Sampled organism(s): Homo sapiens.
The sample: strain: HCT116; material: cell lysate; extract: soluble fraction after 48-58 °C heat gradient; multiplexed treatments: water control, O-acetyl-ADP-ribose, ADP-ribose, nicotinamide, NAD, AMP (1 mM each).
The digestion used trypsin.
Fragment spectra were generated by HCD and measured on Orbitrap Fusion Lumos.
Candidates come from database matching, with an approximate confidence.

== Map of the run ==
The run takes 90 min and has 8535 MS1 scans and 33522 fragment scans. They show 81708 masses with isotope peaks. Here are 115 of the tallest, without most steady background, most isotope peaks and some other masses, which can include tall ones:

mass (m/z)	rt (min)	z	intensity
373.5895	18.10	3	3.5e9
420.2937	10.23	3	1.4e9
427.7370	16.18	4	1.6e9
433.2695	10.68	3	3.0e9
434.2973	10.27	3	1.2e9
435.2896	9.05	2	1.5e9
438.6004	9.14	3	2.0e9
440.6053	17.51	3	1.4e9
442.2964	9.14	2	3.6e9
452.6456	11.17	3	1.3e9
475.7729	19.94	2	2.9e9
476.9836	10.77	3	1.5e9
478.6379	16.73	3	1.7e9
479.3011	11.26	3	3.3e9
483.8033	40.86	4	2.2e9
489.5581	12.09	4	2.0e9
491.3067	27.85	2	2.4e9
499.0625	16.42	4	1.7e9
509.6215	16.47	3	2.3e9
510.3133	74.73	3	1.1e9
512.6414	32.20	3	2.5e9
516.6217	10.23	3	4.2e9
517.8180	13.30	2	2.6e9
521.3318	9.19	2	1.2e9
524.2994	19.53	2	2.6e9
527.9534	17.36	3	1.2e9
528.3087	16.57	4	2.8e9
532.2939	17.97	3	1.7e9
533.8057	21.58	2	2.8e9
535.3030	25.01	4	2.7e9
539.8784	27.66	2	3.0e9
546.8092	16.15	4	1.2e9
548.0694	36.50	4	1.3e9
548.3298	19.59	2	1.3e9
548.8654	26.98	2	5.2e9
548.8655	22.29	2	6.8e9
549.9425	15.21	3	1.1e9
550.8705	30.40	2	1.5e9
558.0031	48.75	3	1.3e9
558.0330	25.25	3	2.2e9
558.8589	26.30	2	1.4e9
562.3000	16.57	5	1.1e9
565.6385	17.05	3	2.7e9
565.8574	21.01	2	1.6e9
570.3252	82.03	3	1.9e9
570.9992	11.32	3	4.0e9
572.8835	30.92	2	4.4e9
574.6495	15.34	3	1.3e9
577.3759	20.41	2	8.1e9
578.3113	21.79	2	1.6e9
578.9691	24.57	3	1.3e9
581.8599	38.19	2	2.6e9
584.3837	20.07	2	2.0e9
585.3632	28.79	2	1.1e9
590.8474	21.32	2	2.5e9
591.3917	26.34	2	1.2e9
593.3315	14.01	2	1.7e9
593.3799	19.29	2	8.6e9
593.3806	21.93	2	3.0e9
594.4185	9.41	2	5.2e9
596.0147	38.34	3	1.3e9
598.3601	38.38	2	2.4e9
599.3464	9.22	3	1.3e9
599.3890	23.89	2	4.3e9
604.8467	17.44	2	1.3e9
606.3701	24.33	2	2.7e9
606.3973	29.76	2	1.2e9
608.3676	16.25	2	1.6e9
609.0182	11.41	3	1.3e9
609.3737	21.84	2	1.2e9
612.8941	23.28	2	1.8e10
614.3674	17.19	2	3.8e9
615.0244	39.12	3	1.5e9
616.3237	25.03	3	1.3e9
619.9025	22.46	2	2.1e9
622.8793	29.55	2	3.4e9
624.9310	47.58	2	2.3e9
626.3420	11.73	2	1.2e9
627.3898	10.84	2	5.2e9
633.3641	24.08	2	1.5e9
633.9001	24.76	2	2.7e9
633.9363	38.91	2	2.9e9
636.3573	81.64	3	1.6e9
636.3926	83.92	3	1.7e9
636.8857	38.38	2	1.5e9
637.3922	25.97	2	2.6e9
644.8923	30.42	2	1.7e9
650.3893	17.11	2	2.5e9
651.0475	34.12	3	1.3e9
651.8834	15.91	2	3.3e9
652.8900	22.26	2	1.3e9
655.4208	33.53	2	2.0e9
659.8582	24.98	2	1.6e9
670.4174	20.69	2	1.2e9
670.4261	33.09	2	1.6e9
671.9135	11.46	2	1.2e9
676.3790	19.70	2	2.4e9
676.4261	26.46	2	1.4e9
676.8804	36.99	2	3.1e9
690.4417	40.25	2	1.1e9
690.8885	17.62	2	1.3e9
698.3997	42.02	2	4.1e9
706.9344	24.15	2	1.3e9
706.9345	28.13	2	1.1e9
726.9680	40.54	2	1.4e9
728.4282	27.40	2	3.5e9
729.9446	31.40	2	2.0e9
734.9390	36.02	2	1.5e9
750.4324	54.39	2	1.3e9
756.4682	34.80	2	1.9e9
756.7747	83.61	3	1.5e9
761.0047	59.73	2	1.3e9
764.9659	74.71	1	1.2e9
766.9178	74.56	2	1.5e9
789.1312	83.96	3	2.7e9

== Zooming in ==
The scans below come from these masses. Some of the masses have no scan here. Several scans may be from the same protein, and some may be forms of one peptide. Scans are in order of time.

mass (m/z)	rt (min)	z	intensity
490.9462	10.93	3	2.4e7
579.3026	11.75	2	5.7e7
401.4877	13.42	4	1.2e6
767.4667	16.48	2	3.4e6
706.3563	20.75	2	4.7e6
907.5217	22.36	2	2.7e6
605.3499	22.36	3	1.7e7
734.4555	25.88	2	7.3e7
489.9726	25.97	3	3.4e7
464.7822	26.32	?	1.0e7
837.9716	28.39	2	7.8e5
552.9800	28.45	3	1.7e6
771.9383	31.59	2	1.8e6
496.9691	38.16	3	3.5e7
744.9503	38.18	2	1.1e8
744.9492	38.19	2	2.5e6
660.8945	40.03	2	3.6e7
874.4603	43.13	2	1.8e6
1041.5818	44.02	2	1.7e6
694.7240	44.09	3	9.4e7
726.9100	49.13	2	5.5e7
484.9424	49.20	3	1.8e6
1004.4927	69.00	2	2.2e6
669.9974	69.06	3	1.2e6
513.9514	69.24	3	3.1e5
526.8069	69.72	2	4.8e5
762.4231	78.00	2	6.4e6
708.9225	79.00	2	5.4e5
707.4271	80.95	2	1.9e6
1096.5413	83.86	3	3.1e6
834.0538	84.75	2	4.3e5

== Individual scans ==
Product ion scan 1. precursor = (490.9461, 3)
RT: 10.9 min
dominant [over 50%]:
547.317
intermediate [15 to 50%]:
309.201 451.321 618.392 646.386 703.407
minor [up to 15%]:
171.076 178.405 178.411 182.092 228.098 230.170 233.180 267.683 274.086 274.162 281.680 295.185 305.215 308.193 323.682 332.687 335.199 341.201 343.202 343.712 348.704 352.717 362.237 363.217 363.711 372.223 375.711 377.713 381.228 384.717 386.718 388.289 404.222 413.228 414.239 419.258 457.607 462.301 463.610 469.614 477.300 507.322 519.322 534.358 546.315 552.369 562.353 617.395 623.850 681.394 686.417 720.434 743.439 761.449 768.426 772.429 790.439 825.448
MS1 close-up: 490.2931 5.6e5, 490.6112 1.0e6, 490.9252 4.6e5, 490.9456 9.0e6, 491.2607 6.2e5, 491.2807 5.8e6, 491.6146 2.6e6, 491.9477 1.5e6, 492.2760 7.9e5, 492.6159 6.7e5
Best hit: [TMTpro]-GGAGVGSM[Oxidation]T[Dehydrated]K[TMTpro] (confidence 85%)
From: Small ribosomal subunit protein eS19 (RPS19, P39019)
Interpreted peaks: y1 451.32 | y2 534.36 | y2²⁺ 267.68 | y3 681.39 | y3²⁺ 341.20 | y4 768.43 | y4²⁺ 384.72 | y5 825.45 | y5²⁺ 413.23 | b1 362.24 | b2 419.26 | b4 547.32 | b5 646.39 | b6 703.41 | b7 790.44 | y3-CH4SO 617.40 | y3-CH4SO²⁺ 309.20 | y3-NH3²⁺ 332.69 | y4-CH4SO²⁺ 352.72 | y4-H2O²⁺ 375.71 | y5-CH4SO 761.45 | y5-CH4SO²⁺ 381.23 | y5-H2O²⁺ 404.22 | b7-H2O 772.43 | a3 462.30 | a4 519.32 | a5 618.39 | p-CH4SO³⁺ 469.61 | whole tag 305.22

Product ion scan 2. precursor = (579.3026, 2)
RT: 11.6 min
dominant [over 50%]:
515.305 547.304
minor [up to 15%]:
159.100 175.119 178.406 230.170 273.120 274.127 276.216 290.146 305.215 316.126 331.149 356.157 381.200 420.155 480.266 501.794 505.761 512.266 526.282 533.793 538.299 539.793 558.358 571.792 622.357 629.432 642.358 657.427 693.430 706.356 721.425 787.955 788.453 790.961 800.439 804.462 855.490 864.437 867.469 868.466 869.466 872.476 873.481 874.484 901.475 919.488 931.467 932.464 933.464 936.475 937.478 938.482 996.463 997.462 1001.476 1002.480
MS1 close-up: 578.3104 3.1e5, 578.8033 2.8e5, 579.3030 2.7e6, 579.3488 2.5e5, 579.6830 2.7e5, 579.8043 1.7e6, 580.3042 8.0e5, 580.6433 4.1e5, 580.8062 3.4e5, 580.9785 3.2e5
Best hit: [TMTpro]-M[Oxidation]GLVM[Oxidation]DR (confidence 90%)
From: Heterogeneous nuclear ribonucleoprotein M (HNRNPM, P52272)
Interpreted peaks: y1 175.12 | y2 290.15 | y6 706.36 | b3 622.36 | b4 721.43 | b5 868.47 | y2-NH3 273.12 | y3-NH3 420.16 | y6-CH4SO 642.36 | b3-CH4SO 558.36 | b4-CH4SO 657.43 | b5-CH4SO 804.46 | b6-CH4SO 919.49 | a4 693.43 | p-CH4SO²⁺ 547.30 | whole tag 305.22

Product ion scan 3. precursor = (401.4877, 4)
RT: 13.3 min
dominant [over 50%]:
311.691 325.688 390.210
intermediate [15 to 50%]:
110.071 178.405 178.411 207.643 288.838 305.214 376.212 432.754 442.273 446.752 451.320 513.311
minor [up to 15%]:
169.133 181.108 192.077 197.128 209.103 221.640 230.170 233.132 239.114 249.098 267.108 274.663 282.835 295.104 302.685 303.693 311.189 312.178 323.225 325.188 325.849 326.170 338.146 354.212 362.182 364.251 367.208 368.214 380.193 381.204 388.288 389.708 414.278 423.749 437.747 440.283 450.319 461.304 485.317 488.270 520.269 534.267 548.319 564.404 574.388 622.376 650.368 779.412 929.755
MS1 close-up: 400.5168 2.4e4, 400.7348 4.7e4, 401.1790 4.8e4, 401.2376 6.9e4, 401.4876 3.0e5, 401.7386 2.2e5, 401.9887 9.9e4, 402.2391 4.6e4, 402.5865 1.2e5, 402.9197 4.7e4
Best hit: [TMTpro]-HAHEIM[Oxidation]LK[TMTpro] (confidence 50%); else [TMTpro]-HAHELM[Oxidation]LK[TMTpro] (confidence 50%)
These differ only by I and L, which have the same mass.
From: Syntaxin-binding protein 5 (STXBP5, Q5T5C0) (or a close relative)
Interpreted peaks for the first candidate: y1 451.32 | y2 564.40 | b1 442.27 | b1²⁺ 221.64 | b2 513.31 | b3 650.37 | b3²⁺ 325.69 | b4 779.41 | b4²⁺ 390.21 | b5²⁺ 446.75 | b6²⁺ 520.27 | b4-H2O²⁺ 381.20 | b5-H2O²⁺ 437.75 | a1 414.28 | a2 485.32 | a3 622.38 | internal AH-CO 181.11 | internal AH 209.10 | internal HE-CO 239.11 | internal HE-H2O 249.10 | internal HE 267.11 | internal AHE 338.15 | internal HEI-H2O 362.18 | internal HEI 380.19 | imm. H 110.07 | whole tag 305.21

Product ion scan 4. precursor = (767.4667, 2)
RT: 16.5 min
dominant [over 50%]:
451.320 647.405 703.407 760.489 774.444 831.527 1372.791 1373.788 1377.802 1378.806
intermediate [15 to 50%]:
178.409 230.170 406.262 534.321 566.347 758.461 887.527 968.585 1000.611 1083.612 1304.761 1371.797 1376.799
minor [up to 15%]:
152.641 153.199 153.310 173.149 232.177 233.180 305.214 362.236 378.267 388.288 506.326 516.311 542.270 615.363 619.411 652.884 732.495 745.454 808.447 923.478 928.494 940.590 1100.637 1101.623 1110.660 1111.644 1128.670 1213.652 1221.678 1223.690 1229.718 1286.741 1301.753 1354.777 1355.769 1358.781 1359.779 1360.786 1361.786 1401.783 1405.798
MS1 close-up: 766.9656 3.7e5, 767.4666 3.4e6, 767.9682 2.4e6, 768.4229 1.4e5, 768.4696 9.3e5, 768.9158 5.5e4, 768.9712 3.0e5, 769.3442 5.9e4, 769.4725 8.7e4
Best hit: [TMTpro]-TQLIAHDK[TMTpro] (confidence 99%)
From: DDB1- and CUL4-associated factor 7 (DCAF7, P61962)
Interpreted peaks: y1 451.32 | y2 566.35 | y3 703.41 | y4 774.44 | y5 887.53 | y6 1000.61 | y7 1128.67 | b1 406.26 | b2 534.32 | b3 647.41 | b4 760.49 | b5 831.53 | b6 968.59 | b7 1083.61 | y7-H2O 1110.66 | y7-NH3 1111.64 | b2-H2O 516.31 | a1 378.27 | a2 506.33 | a3 619.41 | a4 732.50 | a6 940.59 | p-H2O²⁺ 758.46 | whole tag 305.21

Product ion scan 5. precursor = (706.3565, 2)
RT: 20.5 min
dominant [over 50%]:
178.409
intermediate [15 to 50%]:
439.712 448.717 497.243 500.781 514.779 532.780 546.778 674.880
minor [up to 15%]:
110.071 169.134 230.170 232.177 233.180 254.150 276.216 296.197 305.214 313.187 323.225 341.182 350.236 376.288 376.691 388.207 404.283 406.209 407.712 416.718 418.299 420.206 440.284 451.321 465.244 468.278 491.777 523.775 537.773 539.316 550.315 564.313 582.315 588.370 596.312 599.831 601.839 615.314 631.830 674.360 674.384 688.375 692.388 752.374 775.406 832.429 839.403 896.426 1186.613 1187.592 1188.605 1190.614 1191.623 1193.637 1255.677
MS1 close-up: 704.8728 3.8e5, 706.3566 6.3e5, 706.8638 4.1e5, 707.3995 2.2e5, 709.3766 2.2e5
Best hit: [TMTpro]-YM[Oxidation]HSGPVVAM (confidence 99%)
From: a variant or close relative of Nucleoside diphosphate kinase B (NME2, P22392)
Interpreted peaks: b1 468.28 | b2 615.31 | b3 752.37 | b4 839.40 | b5 896.43 | b5²⁺ 448.72 | b6²⁺ 497.24 | b7²⁺ 546.78 | b8 1191.62 | b8²⁺ 596.31 | b9²⁺ 631.83 | b3-CH4SO 688.38 | b4-CH4SO 775.41 | b5-CH4SO 832.43 | b5-H2O²⁺ 439.71 | b7-H2O²⁺ 537.77 | a1 440.28 | p-CH4SO²⁺ 674.36 | internal GPV 254.15 | internal PVV 296.20 | internal SGPV 341.18 | imm. H 110.07 | whole tag 305.21

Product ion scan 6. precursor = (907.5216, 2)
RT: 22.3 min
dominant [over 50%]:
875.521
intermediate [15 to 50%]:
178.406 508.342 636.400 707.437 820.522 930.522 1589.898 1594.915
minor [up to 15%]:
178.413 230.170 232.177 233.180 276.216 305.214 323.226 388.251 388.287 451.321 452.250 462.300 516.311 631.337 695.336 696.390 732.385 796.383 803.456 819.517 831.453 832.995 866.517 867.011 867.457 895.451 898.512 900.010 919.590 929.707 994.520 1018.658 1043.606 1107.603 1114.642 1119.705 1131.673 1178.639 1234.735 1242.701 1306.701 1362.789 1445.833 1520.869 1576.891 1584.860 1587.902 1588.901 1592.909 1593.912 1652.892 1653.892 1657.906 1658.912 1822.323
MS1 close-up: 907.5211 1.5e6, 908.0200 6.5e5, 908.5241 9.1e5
Best hit: [TMTpro]-M[Oxidation]QDTVVLAQGK[TMTpro] (confidence 99%)
From: Liprin-beta-1 (PPFIBP1, Q86W92)
Interpreted peaks: y1 451.32 | y2 508.34 | y3 636.40 | y4 707.44 | y5 820.52 | y6 919.59 | y7 1018.66 | y8 1119.71 | y9 1234.74 | y10 1362.79 | b1 452.25 | b3 695.34 | b4 796.38 | b5 895.45 | b6 994.52 | b7 1107.60 | b8 1178.64 | b9 1306.70 | b2-CH4SO 516.31 | b3-CH4SO 631.34 | b4-CH4SO 732.39 | b5-CH4SO 831.45 | b6-CH4SO 930.52 | b7-CH4SO 1043.61 | b8-CH4SO 1114.64 | b9-CH4SO 1242.70 | a5 867.46 | p-CH4SO²⁺ 875.52 | p-H2O²⁺ 898.51 | whole tag 305.21

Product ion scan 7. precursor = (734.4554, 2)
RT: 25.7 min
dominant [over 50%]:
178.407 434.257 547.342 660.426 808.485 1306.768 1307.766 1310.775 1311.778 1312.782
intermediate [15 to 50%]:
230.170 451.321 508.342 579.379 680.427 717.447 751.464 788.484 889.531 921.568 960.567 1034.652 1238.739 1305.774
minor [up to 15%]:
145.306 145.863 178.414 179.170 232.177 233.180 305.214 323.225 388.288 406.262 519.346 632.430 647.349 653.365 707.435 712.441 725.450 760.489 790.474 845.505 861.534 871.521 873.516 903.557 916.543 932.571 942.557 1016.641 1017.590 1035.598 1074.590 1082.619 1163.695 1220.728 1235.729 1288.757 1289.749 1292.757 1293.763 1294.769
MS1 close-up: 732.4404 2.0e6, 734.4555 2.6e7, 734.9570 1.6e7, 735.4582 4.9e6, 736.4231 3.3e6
Best hit: [TMTpro]-ELIGATAGK[TMTpro] (confidence 99%)
From: Argininosuccinate lyase (ASL, P04424)
Interpreted peaks: y1 451.32 | y2 508.34 | y3 579.38 | y4 680.43 | y5 751.46 | y6 808.49 | y7 921.57 | y8 1034.65 | b1 434.26 | b2 547.34 | b3 660.43 | b4 717.45 | b5 788.48 | b6 889.53 | b7 960.57 | b8 1017.59 | y6-H2O 790.47 | y7-H2O 903.56 | y8-H2O 1016.64 | b6-H2O 871.52 | b7-H2O 942.56 | a1 406.26 | a2 519.35 | a3 632.43 | a5 760.49 | a6 861.53 | a7 932.57 | p-H2O²⁺ 725.45 | whole tag 305.21

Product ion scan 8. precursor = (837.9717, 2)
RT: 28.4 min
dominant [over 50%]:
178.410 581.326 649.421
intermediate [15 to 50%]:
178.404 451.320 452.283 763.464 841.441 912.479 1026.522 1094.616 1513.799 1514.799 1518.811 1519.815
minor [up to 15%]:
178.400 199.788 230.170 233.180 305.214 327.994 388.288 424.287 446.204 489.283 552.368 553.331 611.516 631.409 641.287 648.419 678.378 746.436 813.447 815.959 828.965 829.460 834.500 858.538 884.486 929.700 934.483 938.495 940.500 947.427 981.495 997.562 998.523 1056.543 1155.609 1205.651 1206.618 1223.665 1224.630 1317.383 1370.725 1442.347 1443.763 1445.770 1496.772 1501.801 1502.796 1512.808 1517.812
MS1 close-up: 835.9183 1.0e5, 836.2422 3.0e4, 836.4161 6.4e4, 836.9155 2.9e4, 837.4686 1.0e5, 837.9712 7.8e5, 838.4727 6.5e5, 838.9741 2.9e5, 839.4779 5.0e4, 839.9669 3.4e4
Best hit: [TMTpro]-FEPYANPTK[TMTpro] (confidence 99%)
From: Heterogeneous nuclear ribonucleoprotein M (HNRNPM, P52272)
Interpreted peaks: y1 451.32 | y2 552.37 | y3 649.42 | y4 763.46 | y5 834.50 | y6 997.56 | y7 1094.62 | y8 1223.67 | b1 452.28 | b2 581.33 | b3 678.38 | b4 841.44 | b5 912.48 | b6 1026.52 | b8 1224.63 | y3-H2O 631.41 | y4-NH3 746.44 | y8-H2O 1205.65 | b8-H2O 1206.62 | a1 424.29 | a2 553.33 | a4 813.45 | a5 884.49 | a6 998.52 | p-H2O²⁺ 828.97 | p-NH3²⁺ 829.46 | internal PYAN 446.20 | whole tag 305.21

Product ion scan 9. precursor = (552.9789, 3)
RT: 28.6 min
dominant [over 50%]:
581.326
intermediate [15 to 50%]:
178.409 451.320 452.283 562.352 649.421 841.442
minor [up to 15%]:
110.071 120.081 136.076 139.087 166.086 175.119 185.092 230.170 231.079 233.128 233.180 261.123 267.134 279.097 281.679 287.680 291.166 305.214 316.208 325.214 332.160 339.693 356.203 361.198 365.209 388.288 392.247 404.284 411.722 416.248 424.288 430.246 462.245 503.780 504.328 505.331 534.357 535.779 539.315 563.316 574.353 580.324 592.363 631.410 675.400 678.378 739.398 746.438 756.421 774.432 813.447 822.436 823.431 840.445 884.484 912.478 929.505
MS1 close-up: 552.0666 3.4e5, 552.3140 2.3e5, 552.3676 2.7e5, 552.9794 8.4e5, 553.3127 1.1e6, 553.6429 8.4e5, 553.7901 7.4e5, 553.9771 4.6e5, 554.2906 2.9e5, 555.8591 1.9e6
Best hit: none found

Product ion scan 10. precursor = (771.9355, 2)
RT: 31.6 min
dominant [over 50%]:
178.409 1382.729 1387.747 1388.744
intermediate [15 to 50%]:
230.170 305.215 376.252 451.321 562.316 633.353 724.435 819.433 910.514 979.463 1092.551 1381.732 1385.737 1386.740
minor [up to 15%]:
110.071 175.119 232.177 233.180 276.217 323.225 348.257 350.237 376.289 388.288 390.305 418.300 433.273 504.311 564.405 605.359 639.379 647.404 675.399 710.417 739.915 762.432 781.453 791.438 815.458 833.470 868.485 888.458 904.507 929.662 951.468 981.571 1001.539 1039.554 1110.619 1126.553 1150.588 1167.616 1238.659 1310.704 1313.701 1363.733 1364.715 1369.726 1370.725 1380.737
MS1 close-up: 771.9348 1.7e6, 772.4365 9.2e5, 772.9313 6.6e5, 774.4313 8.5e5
Best hit: [TMTpro]-AQEWC[Carbamidomethyl]IK[TMTpro] (confidence 99%)
From: Alpha- and gamma-adaptin-binding protein p34 (AAGAB, Q6PD74)
Interpreted peaks: y1 451.32 | y2 564.41 | y3 724.44 | y4 910.51 | y5 1039.55 | y6 1167.62 | b1 376.25 | b2 504.31 | b3 633.35 | b4 819.43 | b5 979.46 | b6 1092.55 | y6-NH3 1150.59 | a1 348.26 | a3 605.36 | a4 791.44 | a5 951.47 | whole tag 305.22

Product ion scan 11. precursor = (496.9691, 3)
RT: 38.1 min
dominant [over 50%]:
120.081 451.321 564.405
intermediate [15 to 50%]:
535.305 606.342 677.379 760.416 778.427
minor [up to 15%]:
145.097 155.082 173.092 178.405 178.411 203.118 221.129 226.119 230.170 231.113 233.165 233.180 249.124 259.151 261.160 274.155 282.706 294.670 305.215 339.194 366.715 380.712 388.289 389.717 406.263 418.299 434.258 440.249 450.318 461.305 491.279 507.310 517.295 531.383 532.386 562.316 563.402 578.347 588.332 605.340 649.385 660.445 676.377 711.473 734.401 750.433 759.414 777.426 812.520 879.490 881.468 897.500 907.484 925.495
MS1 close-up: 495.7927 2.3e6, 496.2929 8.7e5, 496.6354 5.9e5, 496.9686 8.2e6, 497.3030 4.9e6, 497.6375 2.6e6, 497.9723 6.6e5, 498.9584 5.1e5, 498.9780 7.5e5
Best hit: [TMTpro]-ETAATFLK[TMTpro] (confidence 99%)
From: Nuclear protein localization protein 4 homolog (NPLOC4, Q8TAT6)
Interpreted peaks: y1 451.32 | y2 564.41 | y2²⁺ 282.71 | y3 711.47 | y4 812.52 | b1 434.26 | b2 535.31 | b3 606.34 | b4 677.38 | b5 778.43 | b6 925.50 | b2-H2O 517.30 | b3-H2O 588.33 | b5-H2O 760.42 | b6-H2O 907.48 | a1 406.26 | a2 507.31 | a3 578.35 | a4 649.39 | a5 750.43 | a6 897.50 | internal TA-CO 145.10 | internal TA-H2O 155.08 | internal TA 173.09 | internal TF-CO 221.13 | internal TF-H2O 231.11 | internal FL-CO 233.17 | internal TF 249.12 | internal FL 261.16 | imm. F 120.08 | whole tag 305.22

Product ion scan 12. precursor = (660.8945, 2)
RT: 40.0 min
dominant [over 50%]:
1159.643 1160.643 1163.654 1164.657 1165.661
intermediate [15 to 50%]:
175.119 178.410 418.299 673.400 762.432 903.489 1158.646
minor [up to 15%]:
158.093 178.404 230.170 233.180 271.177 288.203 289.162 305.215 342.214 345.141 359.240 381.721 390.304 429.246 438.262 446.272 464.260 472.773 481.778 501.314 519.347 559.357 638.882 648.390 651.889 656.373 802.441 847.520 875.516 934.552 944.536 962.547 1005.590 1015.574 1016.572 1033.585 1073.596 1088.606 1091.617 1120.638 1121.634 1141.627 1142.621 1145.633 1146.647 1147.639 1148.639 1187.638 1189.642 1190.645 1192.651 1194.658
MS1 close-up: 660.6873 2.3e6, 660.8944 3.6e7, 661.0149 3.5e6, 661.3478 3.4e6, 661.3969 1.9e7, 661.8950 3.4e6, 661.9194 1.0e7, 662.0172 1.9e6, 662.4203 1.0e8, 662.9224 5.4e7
Best hit: [TMTpro]-LTENLSALR (confidence 99%)
From: Protein bicaudal D homolog 2 (BICD2, Q8TD16)
Interpreted peaks: y1 175.12 | y2 288.20 | y3 359.24 | y4 446.27 | y5 559.36 | y6 673.40 | y7 802.44 | y8 903.49 | b1 418.30 | b2 519.35 | b3 648.39 | b4 762.43 | b5 875.52 | b6 962.55 | b7 1033.59 | y1-NH3 158.09 | y2-NH3 271.18 | y3-NH3 342.21 | y4-NH3 429.25 | y6-NH3 656.37 | b6-H2O 944.54 | b7-H2O 1015.57 | a1 390.30 | a5 847.52 | a6 934.55 | a7 1005.59 | p-H2O²⁺ 651.89 | internal TEN 345.14 | whole tag 305.22

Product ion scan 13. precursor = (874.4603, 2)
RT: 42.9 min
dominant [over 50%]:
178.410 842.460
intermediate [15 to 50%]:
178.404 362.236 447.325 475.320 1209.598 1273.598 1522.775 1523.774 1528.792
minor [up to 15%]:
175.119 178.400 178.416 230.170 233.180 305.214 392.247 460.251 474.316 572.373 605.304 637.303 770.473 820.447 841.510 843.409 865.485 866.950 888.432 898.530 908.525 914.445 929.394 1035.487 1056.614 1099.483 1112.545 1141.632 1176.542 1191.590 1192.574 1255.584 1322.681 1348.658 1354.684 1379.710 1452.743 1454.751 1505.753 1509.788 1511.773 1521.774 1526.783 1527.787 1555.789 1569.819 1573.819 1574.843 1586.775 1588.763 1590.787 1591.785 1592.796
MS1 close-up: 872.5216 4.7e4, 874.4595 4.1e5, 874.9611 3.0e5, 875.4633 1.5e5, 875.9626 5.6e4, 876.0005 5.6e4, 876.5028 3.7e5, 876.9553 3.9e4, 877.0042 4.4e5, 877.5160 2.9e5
Best hit: [TMTpro]-GLPPTAGWGM[Oxidation]GIDR (confidence 98%)
From: Lysine--tRNA ligase (KARS1, Q15046)
Interpreted peaks: y1 175.12 | y4 460.25 | y11 1176.54 | y12 1273.60 | y12²⁺ 637.30 | b1 362.24 | b2 475.32 | b3 572.37 | b5 770.47 | b6 841.51 | b7 898.53 | b9 1141.63 | y8-CH4SO 843.41 | y9-CH4SO 914.45 | y11-CH4SO 1112.55 | y12-CH4SO 1209.60 | y12-H2O 1255.58 | y12-CH4SO²⁺ 605.30 | y13-CH4SO 1322.68 | b13-H2O 1555.79 | a2 447.33 | p-CH4SO²⁺ 842.46 | whole tag 305.21

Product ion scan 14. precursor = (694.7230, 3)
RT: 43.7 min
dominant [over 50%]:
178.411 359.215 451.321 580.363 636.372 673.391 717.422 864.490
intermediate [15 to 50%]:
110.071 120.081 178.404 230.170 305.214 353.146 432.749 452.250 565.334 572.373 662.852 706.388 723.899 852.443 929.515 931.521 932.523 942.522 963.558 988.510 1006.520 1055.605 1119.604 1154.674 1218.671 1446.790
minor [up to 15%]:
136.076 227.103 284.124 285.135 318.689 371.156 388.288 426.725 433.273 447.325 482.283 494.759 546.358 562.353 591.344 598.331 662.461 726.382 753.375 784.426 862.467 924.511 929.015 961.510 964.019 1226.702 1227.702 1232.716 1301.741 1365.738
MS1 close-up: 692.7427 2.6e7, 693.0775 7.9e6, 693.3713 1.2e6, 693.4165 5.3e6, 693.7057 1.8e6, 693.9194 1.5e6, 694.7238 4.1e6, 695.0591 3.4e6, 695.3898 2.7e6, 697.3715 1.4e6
Best hit: [TMTpro]-M[Oxidation]IAPEGSLVFHEK[TMTpro] (confidence 99%)
From: Phosphatidylinositol transfer protein beta isoform (PITPNB, P48739)
Interpreted peaks: y1 451.32 | y2 580.36 | y3 717.42 | y3²⁺ 359.22 | y4 864.49 | y4²⁺ 432.75 | y5 963.56 | y5²⁺ 482.28 | y10 1446.79 | y10²⁺ 723.90 | b1 452.25 | b2 565.33 | b3 636.37 | b5 862.47 | b7 1006.52 | b8 1119.60 | b9 1218.67 | b10 1365.74 | y2-H2O 562.35 | b3-CH4SO 572.37 | b7-CH4SO 942.52 | b7-H2O 988.51 | b8-CH4SO 1055.61 | b9-CH4SO 1154.67 | b10-CH4SO 1301.74 | p-CH4SO³⁺ 673.39 | internal PE 227.10 | internal PEG 284.12 | internal FH 285.14 | internal PEGS 371.16 | imm. H 110.07 | imm. F 120.08 | whole tag 305.21

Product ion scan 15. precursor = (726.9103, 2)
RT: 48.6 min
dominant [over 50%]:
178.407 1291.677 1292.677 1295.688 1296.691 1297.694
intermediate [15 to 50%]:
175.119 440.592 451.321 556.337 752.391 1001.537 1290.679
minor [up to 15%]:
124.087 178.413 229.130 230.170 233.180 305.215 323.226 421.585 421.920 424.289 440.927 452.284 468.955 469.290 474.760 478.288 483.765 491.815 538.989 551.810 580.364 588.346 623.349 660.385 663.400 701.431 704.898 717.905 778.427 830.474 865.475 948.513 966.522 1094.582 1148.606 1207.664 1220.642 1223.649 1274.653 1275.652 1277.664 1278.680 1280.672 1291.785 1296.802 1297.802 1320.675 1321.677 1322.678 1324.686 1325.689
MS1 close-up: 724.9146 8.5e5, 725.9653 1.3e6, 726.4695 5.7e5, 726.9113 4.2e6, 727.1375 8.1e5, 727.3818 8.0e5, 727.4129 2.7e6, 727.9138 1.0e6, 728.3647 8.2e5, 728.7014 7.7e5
Best hit: [TMTpro]-FGNEITQLAR (confidence 99%)
From: Nuclear protein localization protein 4 homolog (NPLOC4, Q8TAT6)
Interpreted peaks: y1 175.12 | y5 588.35 | y6 701.43 | y7 830.47 | y9 1001.54 | b1 452.28 | b3 623.35 | b4 752.39 | b5 865.48 | b6 966.52 | b7 1094.58 | b8 1207.66 | y2-NH3 229.13 | y4-H2O 469.29 | b6-H2O 948.51 | a1 424.29 | p-H2O²⁺ 717.91 | whole tag 305.22

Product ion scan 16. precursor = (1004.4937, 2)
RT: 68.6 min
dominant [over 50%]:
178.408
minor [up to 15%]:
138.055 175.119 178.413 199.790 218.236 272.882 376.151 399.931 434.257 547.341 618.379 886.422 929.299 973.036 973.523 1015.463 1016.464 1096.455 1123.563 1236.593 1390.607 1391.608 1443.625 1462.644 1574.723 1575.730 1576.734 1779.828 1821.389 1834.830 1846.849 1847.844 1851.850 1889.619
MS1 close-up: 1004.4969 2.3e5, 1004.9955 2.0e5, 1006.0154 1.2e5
Best hit: [TMTpro]-ELAPYDENWFYTR (confidence 90%)
From: Small ribosomal subunit protein eS19 (RPS19, P39019)
Interpreted peaks: y1 175.12 | y6 886.42 | y7 1015.46 | y10 1390.61 | y12 1574.72 | b1 434.26 | b2 547.34 | b3 618.38 | y11-H2O 1443.63 | y12 iso1 1575.73 | y12 iso2 1576.73

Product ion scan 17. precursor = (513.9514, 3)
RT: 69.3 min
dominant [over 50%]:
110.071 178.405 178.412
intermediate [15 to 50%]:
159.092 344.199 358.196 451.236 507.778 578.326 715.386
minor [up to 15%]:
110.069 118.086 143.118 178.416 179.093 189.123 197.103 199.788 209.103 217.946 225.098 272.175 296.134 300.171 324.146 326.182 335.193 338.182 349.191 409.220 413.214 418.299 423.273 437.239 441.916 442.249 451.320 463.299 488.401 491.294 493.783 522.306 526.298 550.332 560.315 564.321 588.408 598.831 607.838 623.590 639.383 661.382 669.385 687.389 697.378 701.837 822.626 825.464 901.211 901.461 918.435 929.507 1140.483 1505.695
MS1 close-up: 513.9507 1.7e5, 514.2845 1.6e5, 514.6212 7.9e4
Best hit: [TMTpro]-WSHWILSHAV (confidence 99%)
From: Argininosuccinate lyase (ASL, P04424)
Interpreted peaks: y1 118.09 | y2 189.12 | y3 326.18 | y4 413.21 | y5 526.30 | y6 639.38 | y7 825.46 | b1 491.29 | b2 578.33 | b3 715.39 | b3²⁺ 358.20 | b4 901.46 | b4²⁺ 451.24 | b5²⁺ 507.78 | b6²⁺ 564.32 | b7²⁺ 607.84 | b2-H2O 560.32 | b3-H2O 697.38 | b3-H2O²⁺ 349.19 | b7-H2O²⁺ 598.83 | a1 463.30 | a2 550.33 | a3 687.39 | internal SH-CO 197.10 | internal HA 209.10 | internal SH 225.10 | internal WI-CO 272.18 | internal SHA 296.13 | internal WI 300.17 | internal HW 324.15 | internal LSH 338.18 | internal LSHA 409.22 | imm. H 110.07 | imm. W 159.09

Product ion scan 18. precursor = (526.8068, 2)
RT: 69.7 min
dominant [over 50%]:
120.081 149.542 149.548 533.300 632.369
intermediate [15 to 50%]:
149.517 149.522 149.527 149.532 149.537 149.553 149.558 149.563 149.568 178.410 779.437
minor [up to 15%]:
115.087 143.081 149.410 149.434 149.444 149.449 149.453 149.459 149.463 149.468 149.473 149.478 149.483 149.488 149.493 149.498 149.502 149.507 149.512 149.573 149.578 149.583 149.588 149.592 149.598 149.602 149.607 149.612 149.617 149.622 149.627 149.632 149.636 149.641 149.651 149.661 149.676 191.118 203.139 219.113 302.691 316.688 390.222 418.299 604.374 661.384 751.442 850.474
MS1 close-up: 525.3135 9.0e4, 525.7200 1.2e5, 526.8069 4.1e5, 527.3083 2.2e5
Best hit: [TMTpro]-GGNVFAAL (confidence 90%)
From: ATP-binding cassette sub-family F member 1 (ABCF1, Q8NE71)
Interpreted peaks: y2 203.14 | b3 533.30 | b4 632.37 | b5 779.44 | b6 850.47 | a4 604.37 | a5 751.44 | imm. F 120.08

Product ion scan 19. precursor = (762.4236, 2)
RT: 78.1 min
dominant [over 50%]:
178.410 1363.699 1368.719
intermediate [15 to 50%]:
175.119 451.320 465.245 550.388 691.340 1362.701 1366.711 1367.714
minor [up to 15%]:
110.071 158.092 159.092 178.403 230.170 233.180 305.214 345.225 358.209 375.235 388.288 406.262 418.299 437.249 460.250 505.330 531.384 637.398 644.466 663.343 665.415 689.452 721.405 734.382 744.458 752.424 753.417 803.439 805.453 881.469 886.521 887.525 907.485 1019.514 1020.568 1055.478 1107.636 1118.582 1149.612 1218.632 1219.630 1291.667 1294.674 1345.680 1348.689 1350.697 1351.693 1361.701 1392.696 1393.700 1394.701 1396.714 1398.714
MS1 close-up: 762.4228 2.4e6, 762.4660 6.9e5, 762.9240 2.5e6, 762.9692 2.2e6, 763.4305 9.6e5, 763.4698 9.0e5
Best hit: [TMTpro]-TVSEWLESIR (confidence 99%)
From: Ephrin type-A receptor 1 (EPHA1, P21709)
Interpreted peaks: y1 175.12 | y3 375.24 | y6 803.44 | y8 1019.51 | y9 1118.58 | b1 406.26 | b2 505.33 | b4 721.41 | b5 907.49 | b6 1020.57 | b7 1149.61 | y1-NH3 158.09 | y3-NH3 358.21 | b8-H2O 1218.63 | p-H2O²⁺ 753.42 | imm. W 159.09 | whole tag 305.21
Likely co-fragmented peptide: [TMTpro]-ILIEDWK[TMTpro], charge 2, m/z 762.97; its peaks: y1 451.32 | b2 531.38 | y2 637.40 | b3 644.47 | y3 752.42 | y4 881.47 | y6 1107.64

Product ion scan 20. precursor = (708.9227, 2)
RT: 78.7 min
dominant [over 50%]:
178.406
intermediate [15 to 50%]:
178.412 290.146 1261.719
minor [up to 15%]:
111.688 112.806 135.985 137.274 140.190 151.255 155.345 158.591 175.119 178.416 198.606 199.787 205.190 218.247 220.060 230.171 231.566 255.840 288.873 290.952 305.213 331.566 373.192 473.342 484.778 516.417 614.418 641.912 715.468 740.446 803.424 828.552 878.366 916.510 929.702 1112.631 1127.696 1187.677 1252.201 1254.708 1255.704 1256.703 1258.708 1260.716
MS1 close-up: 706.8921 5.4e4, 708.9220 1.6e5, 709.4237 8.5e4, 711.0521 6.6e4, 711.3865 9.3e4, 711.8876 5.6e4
Best hit: [TMTpro]-PVLTLLADDR (confidence 99%)
From: F-box/WD repeat-containing protein 9 (FBXW9, Q5XUX1)
Interpreted peaks: y1 175.12 | y2 290.15 | y7 803.42 | y8 916.51 | b3 614.42 | b4 715.47 | b5 828.55 | b8 1127.70 | a2 473.34 | whole tag 305.21

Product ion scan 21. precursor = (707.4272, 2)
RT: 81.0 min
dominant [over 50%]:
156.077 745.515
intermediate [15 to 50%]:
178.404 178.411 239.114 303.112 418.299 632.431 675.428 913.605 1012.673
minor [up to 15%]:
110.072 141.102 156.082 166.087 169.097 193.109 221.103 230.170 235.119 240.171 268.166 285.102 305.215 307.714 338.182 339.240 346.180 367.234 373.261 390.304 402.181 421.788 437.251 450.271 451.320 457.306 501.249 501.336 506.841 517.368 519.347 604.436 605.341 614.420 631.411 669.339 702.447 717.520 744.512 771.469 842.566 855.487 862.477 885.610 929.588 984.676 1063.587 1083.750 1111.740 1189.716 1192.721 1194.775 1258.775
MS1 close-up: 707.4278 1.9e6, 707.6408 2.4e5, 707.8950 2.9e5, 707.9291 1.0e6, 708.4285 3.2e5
Best hit: [TMTpro]-LTLLPAVVM[Oxidation]H (confidence 99%)
From: Protein IWS1 homolog (IWS1, Q96ST2)
Interpreted peaks: y1 156.08 | y2 303.11 | y3 402.18 | y4 501.25 | y6 669.34 | b1 418.30 | b2 519.35 | b3 632.43 | b4 745.52 | b5 842.57 | b6 913.61 | b7 1012.67 | b8 1111.74 | b9 1258.78 | y2-CH4SO 239.11 | y2-H2O 285.10 | y3-CH4SO 338.18 | y4-CH4SO 437.25 | y6-CH4SO 605.34 | b2-H2O 501.34 | b3-H2O 614.42 | b9-CH4SO 1194.78 | a1 390.30 | a3 604.44 | a4 717.52 | a6 885.61 | a7 984.68 | a8 1083.75 | p-CH4SO²⁺ 675.43 | internal PA-CO 141.10 | internal PA 169.10 | internal PAV 268.17 | internal VVM[Oxidation] 346.18 | internal PAVV 367.23 | imm. H 110.07 | whole tag 305.22

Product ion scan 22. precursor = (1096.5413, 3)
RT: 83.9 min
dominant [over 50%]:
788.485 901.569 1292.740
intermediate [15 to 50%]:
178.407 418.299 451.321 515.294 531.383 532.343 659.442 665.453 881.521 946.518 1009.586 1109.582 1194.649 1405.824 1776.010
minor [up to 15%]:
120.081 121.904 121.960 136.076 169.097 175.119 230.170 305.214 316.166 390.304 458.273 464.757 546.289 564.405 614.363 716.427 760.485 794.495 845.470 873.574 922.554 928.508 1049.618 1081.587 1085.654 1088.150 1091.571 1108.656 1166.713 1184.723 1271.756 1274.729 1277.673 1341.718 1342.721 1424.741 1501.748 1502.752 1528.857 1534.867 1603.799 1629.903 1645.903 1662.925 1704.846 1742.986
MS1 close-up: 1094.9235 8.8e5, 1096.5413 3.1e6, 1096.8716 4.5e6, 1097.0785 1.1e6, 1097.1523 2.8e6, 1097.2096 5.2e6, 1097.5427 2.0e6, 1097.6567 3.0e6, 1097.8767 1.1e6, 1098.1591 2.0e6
Best hit: [TMTpro]-INPSETYPAFC[Carbamidomethyl]TTC[Carbamidomethyl]FPSEPGLVGPSVR (confidence 99%)
From: Methionine--tRNA ligase, mitochondrial (MARS2, Q96GW9)
Interpreted peaks: y1 175.12 | y4 458.27 | y5 515.29 | y6 614.36 | y9 881.52 | y12 1194.65 | y13 1341.72 | y14 1501.75 | b1 418.30 | b2 532.34 | b4 716.43 | b5 845.47 | b6 946.52 | b7 1109.58 | b9 1277.67 | b10 1424.74 | b6-H2O 928.51 | b7-H2O 1091.57 | a1 390.30 | a7 1081.59 | internal PAF 316.17 | imm. F 120.08 | imm. Y 136.08 | whole tag 305.21 | y13 iso1 1342.72 | y14 iso1 1502.75

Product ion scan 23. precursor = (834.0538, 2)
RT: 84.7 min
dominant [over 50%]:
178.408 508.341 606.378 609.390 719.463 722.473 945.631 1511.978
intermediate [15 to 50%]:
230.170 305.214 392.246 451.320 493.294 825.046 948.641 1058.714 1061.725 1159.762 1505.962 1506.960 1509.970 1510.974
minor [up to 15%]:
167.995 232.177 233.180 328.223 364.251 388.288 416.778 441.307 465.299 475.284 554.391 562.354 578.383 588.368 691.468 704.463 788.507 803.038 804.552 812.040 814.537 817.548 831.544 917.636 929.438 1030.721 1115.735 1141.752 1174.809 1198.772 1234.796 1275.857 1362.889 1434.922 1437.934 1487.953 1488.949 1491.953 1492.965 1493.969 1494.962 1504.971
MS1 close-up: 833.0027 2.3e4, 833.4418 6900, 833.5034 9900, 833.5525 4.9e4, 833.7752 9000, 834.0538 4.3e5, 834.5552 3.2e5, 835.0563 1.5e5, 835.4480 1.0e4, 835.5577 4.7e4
Best hit: [TMTpro]-STLLLLLTGK[TMTpro] (confidence 99%)
From: ATP-binding cassette sub-family F member 1 (ABCF1, Q8NE71)
Interpreted peaks: y1 451.32 | y2 508.34 | y3 609.39 | y4 722.47 | y6 948.64 | y7 1061.73 | y8 1174.81 | y9 1275.86 | b1 392.25 | b2 493.29 | b3 606.38 | b4 719.46 | b6 945.63 | b7 1058.71 | b8 1159.76 | y4-H2O 704.46 | y5-H2O 817.55 | b2-H2O 475.28 | b3-H2O 588.37 | b5-H2O 814.54 | b8-H2O 1141.75 | b9-H2O 1198.77 | a1 364.25 | a2 465.30 | a3 578.38 | a4 691.47 | a6 917.64 | a7 1030.72 | p-H2O²⁺ 825.05 | internal TLL 328.22 | internal TLLL 441.31 | whole tag 305.21

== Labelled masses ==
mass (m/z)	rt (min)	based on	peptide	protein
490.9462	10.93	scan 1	[TMTpro]-GGAGVGSM[Oxidation]T[Dehydrated]K[TMTpro]	RPS19
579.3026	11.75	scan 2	[TMTpro]-M[Oxidation]GLVM[Oxidation]DR	HNRNPM
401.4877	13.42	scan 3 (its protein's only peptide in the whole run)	[TMTpro]-HAHEIM[Oxidation]LK[TMTpro] (I or L uncertain)	STXBP5 (or a close relative) (rests on one peptide)
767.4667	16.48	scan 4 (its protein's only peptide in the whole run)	[TMTpro]-TQLIAHDK[TMTpro]	DCAF7 (rests on one peptide)
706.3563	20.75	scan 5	[TMTpro]-YM[Oxidation]HSGPVVAM	a variant or close relative of NME2
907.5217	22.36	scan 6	[TMTpro]-M[Oxidation]QDTVVLAQGK[TMTpro]	PPFIBP1
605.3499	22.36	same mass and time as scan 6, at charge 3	[TMTpro]-M[Oxidation]QDTVVLAQGK[TMTpro]	PPFIBP1
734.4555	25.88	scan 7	[TMTpro]-ELIGATAGK[TMTpro]	ASL
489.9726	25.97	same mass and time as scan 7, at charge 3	[TMTpro]-ELIGATAGK[TMTpro]	ASL
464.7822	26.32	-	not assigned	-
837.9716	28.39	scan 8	[TMTpro]-FEPYANPTK[TMTpro]	HNRNPM
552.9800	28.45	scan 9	not assigned	-
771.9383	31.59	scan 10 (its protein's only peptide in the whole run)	[TMTpro]-AQEWC[Carbamidomethyl]IK[TMTpro]	AAGAB (rests on one peptide)
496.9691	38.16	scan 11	[TMTpro]-ETAATFLK[TMTpro]	NPLOC4
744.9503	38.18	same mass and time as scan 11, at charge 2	[TMTpro]-ETAATFLK[TMTpro]	NPLOC4
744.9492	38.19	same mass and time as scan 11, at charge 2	[TMTpro]-ETAATFLK[TMTpro]	NPLOC4
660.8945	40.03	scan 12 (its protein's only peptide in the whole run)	[TMTpro]-LTENLSALR	BICD2 (rests on one peptide)
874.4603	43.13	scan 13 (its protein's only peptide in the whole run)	[TMTpro]-GLPPTAGWGM[Oxidation]GIDR	KARS1 (rests on one peptide)
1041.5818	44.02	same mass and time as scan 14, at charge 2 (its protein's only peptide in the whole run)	[TMTpro]-M[Oxidation]IAPEGSLVFHEK[TMTpro]	PITPNB (rests on one peptide)
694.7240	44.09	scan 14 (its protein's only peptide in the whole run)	[TMTpro]-M[Oxidation]IAPEGSLVFHEK[TMTpro]	PITPNB (rests on one peptide)
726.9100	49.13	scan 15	[TMTpro]-FGNEITQLAR	NPLOC4
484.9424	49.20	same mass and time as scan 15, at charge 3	[TMTpro]-FGNEITQLAR	NPLOC4
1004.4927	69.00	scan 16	[TMTpro]-ELAPYDENWFYTR	RPS19
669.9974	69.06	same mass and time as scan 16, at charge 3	[TMTpro]-ELAPYDENWFYTR	RPS19
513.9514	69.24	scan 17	[TMTpro]-WSHWILSHAV	ASL
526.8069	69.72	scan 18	[TMTpro]-GGNVFAAL	ABCF1
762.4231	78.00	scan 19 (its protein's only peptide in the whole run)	[TMTpro]-TVSEWLESIR	EPHA1 (rests on one peptide)
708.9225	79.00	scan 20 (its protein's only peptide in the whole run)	[TMTpro]-PVLTLLADDR	FBXW9 (rests on one peptide)
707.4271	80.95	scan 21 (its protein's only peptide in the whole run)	[TMTpro]-LTLLPAVVM[Oxidation]H	IWS1 (rests on one peptide)
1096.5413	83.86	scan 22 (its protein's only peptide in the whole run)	[TMTpro]-INPSETYPAFC[Carbamidomethyl]TTC[Carbamidomethyl]FPSEPGLVGPSVR	MARS2 (rests on one peptide)
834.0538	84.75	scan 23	[TMTpro]-STLLLLLTGK[TMTpro]	ABCF1

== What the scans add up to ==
- Scans 1 and 16: 2 peptides of Small ribosomal subunit protein eS19 (RPS19, P39019). These scans cover residues 44-56 and 68-77 of its 145 residues.
- Scans 2 and 8: 2 peptides of Heterogeneous nuclear ribonucleoprotein M (HNRNPM, P52272). These scans cover residues 61-69 and 437-443 of its 730 residues.
- Scans 7 and 17: 2 peptides of Argininosuccinate lyase (ASL, P04424). These scans cover residues 98-106 and 169-178 of its 464 residues.
- Scans 11 and 15: 2 peptides of Nuclear protein localization protein 4 homolog (NPLOC4, Q8TAT6). These scans cover residues 24-31 and 432-441 of its 608 residues.
- Scans 18 and 23: 2 peptides of ATP-binding cassette sub-family F member 1 (ABCF1, Q8NE71). These scans cover residues 128-135 and 665-674 of its 845 residues.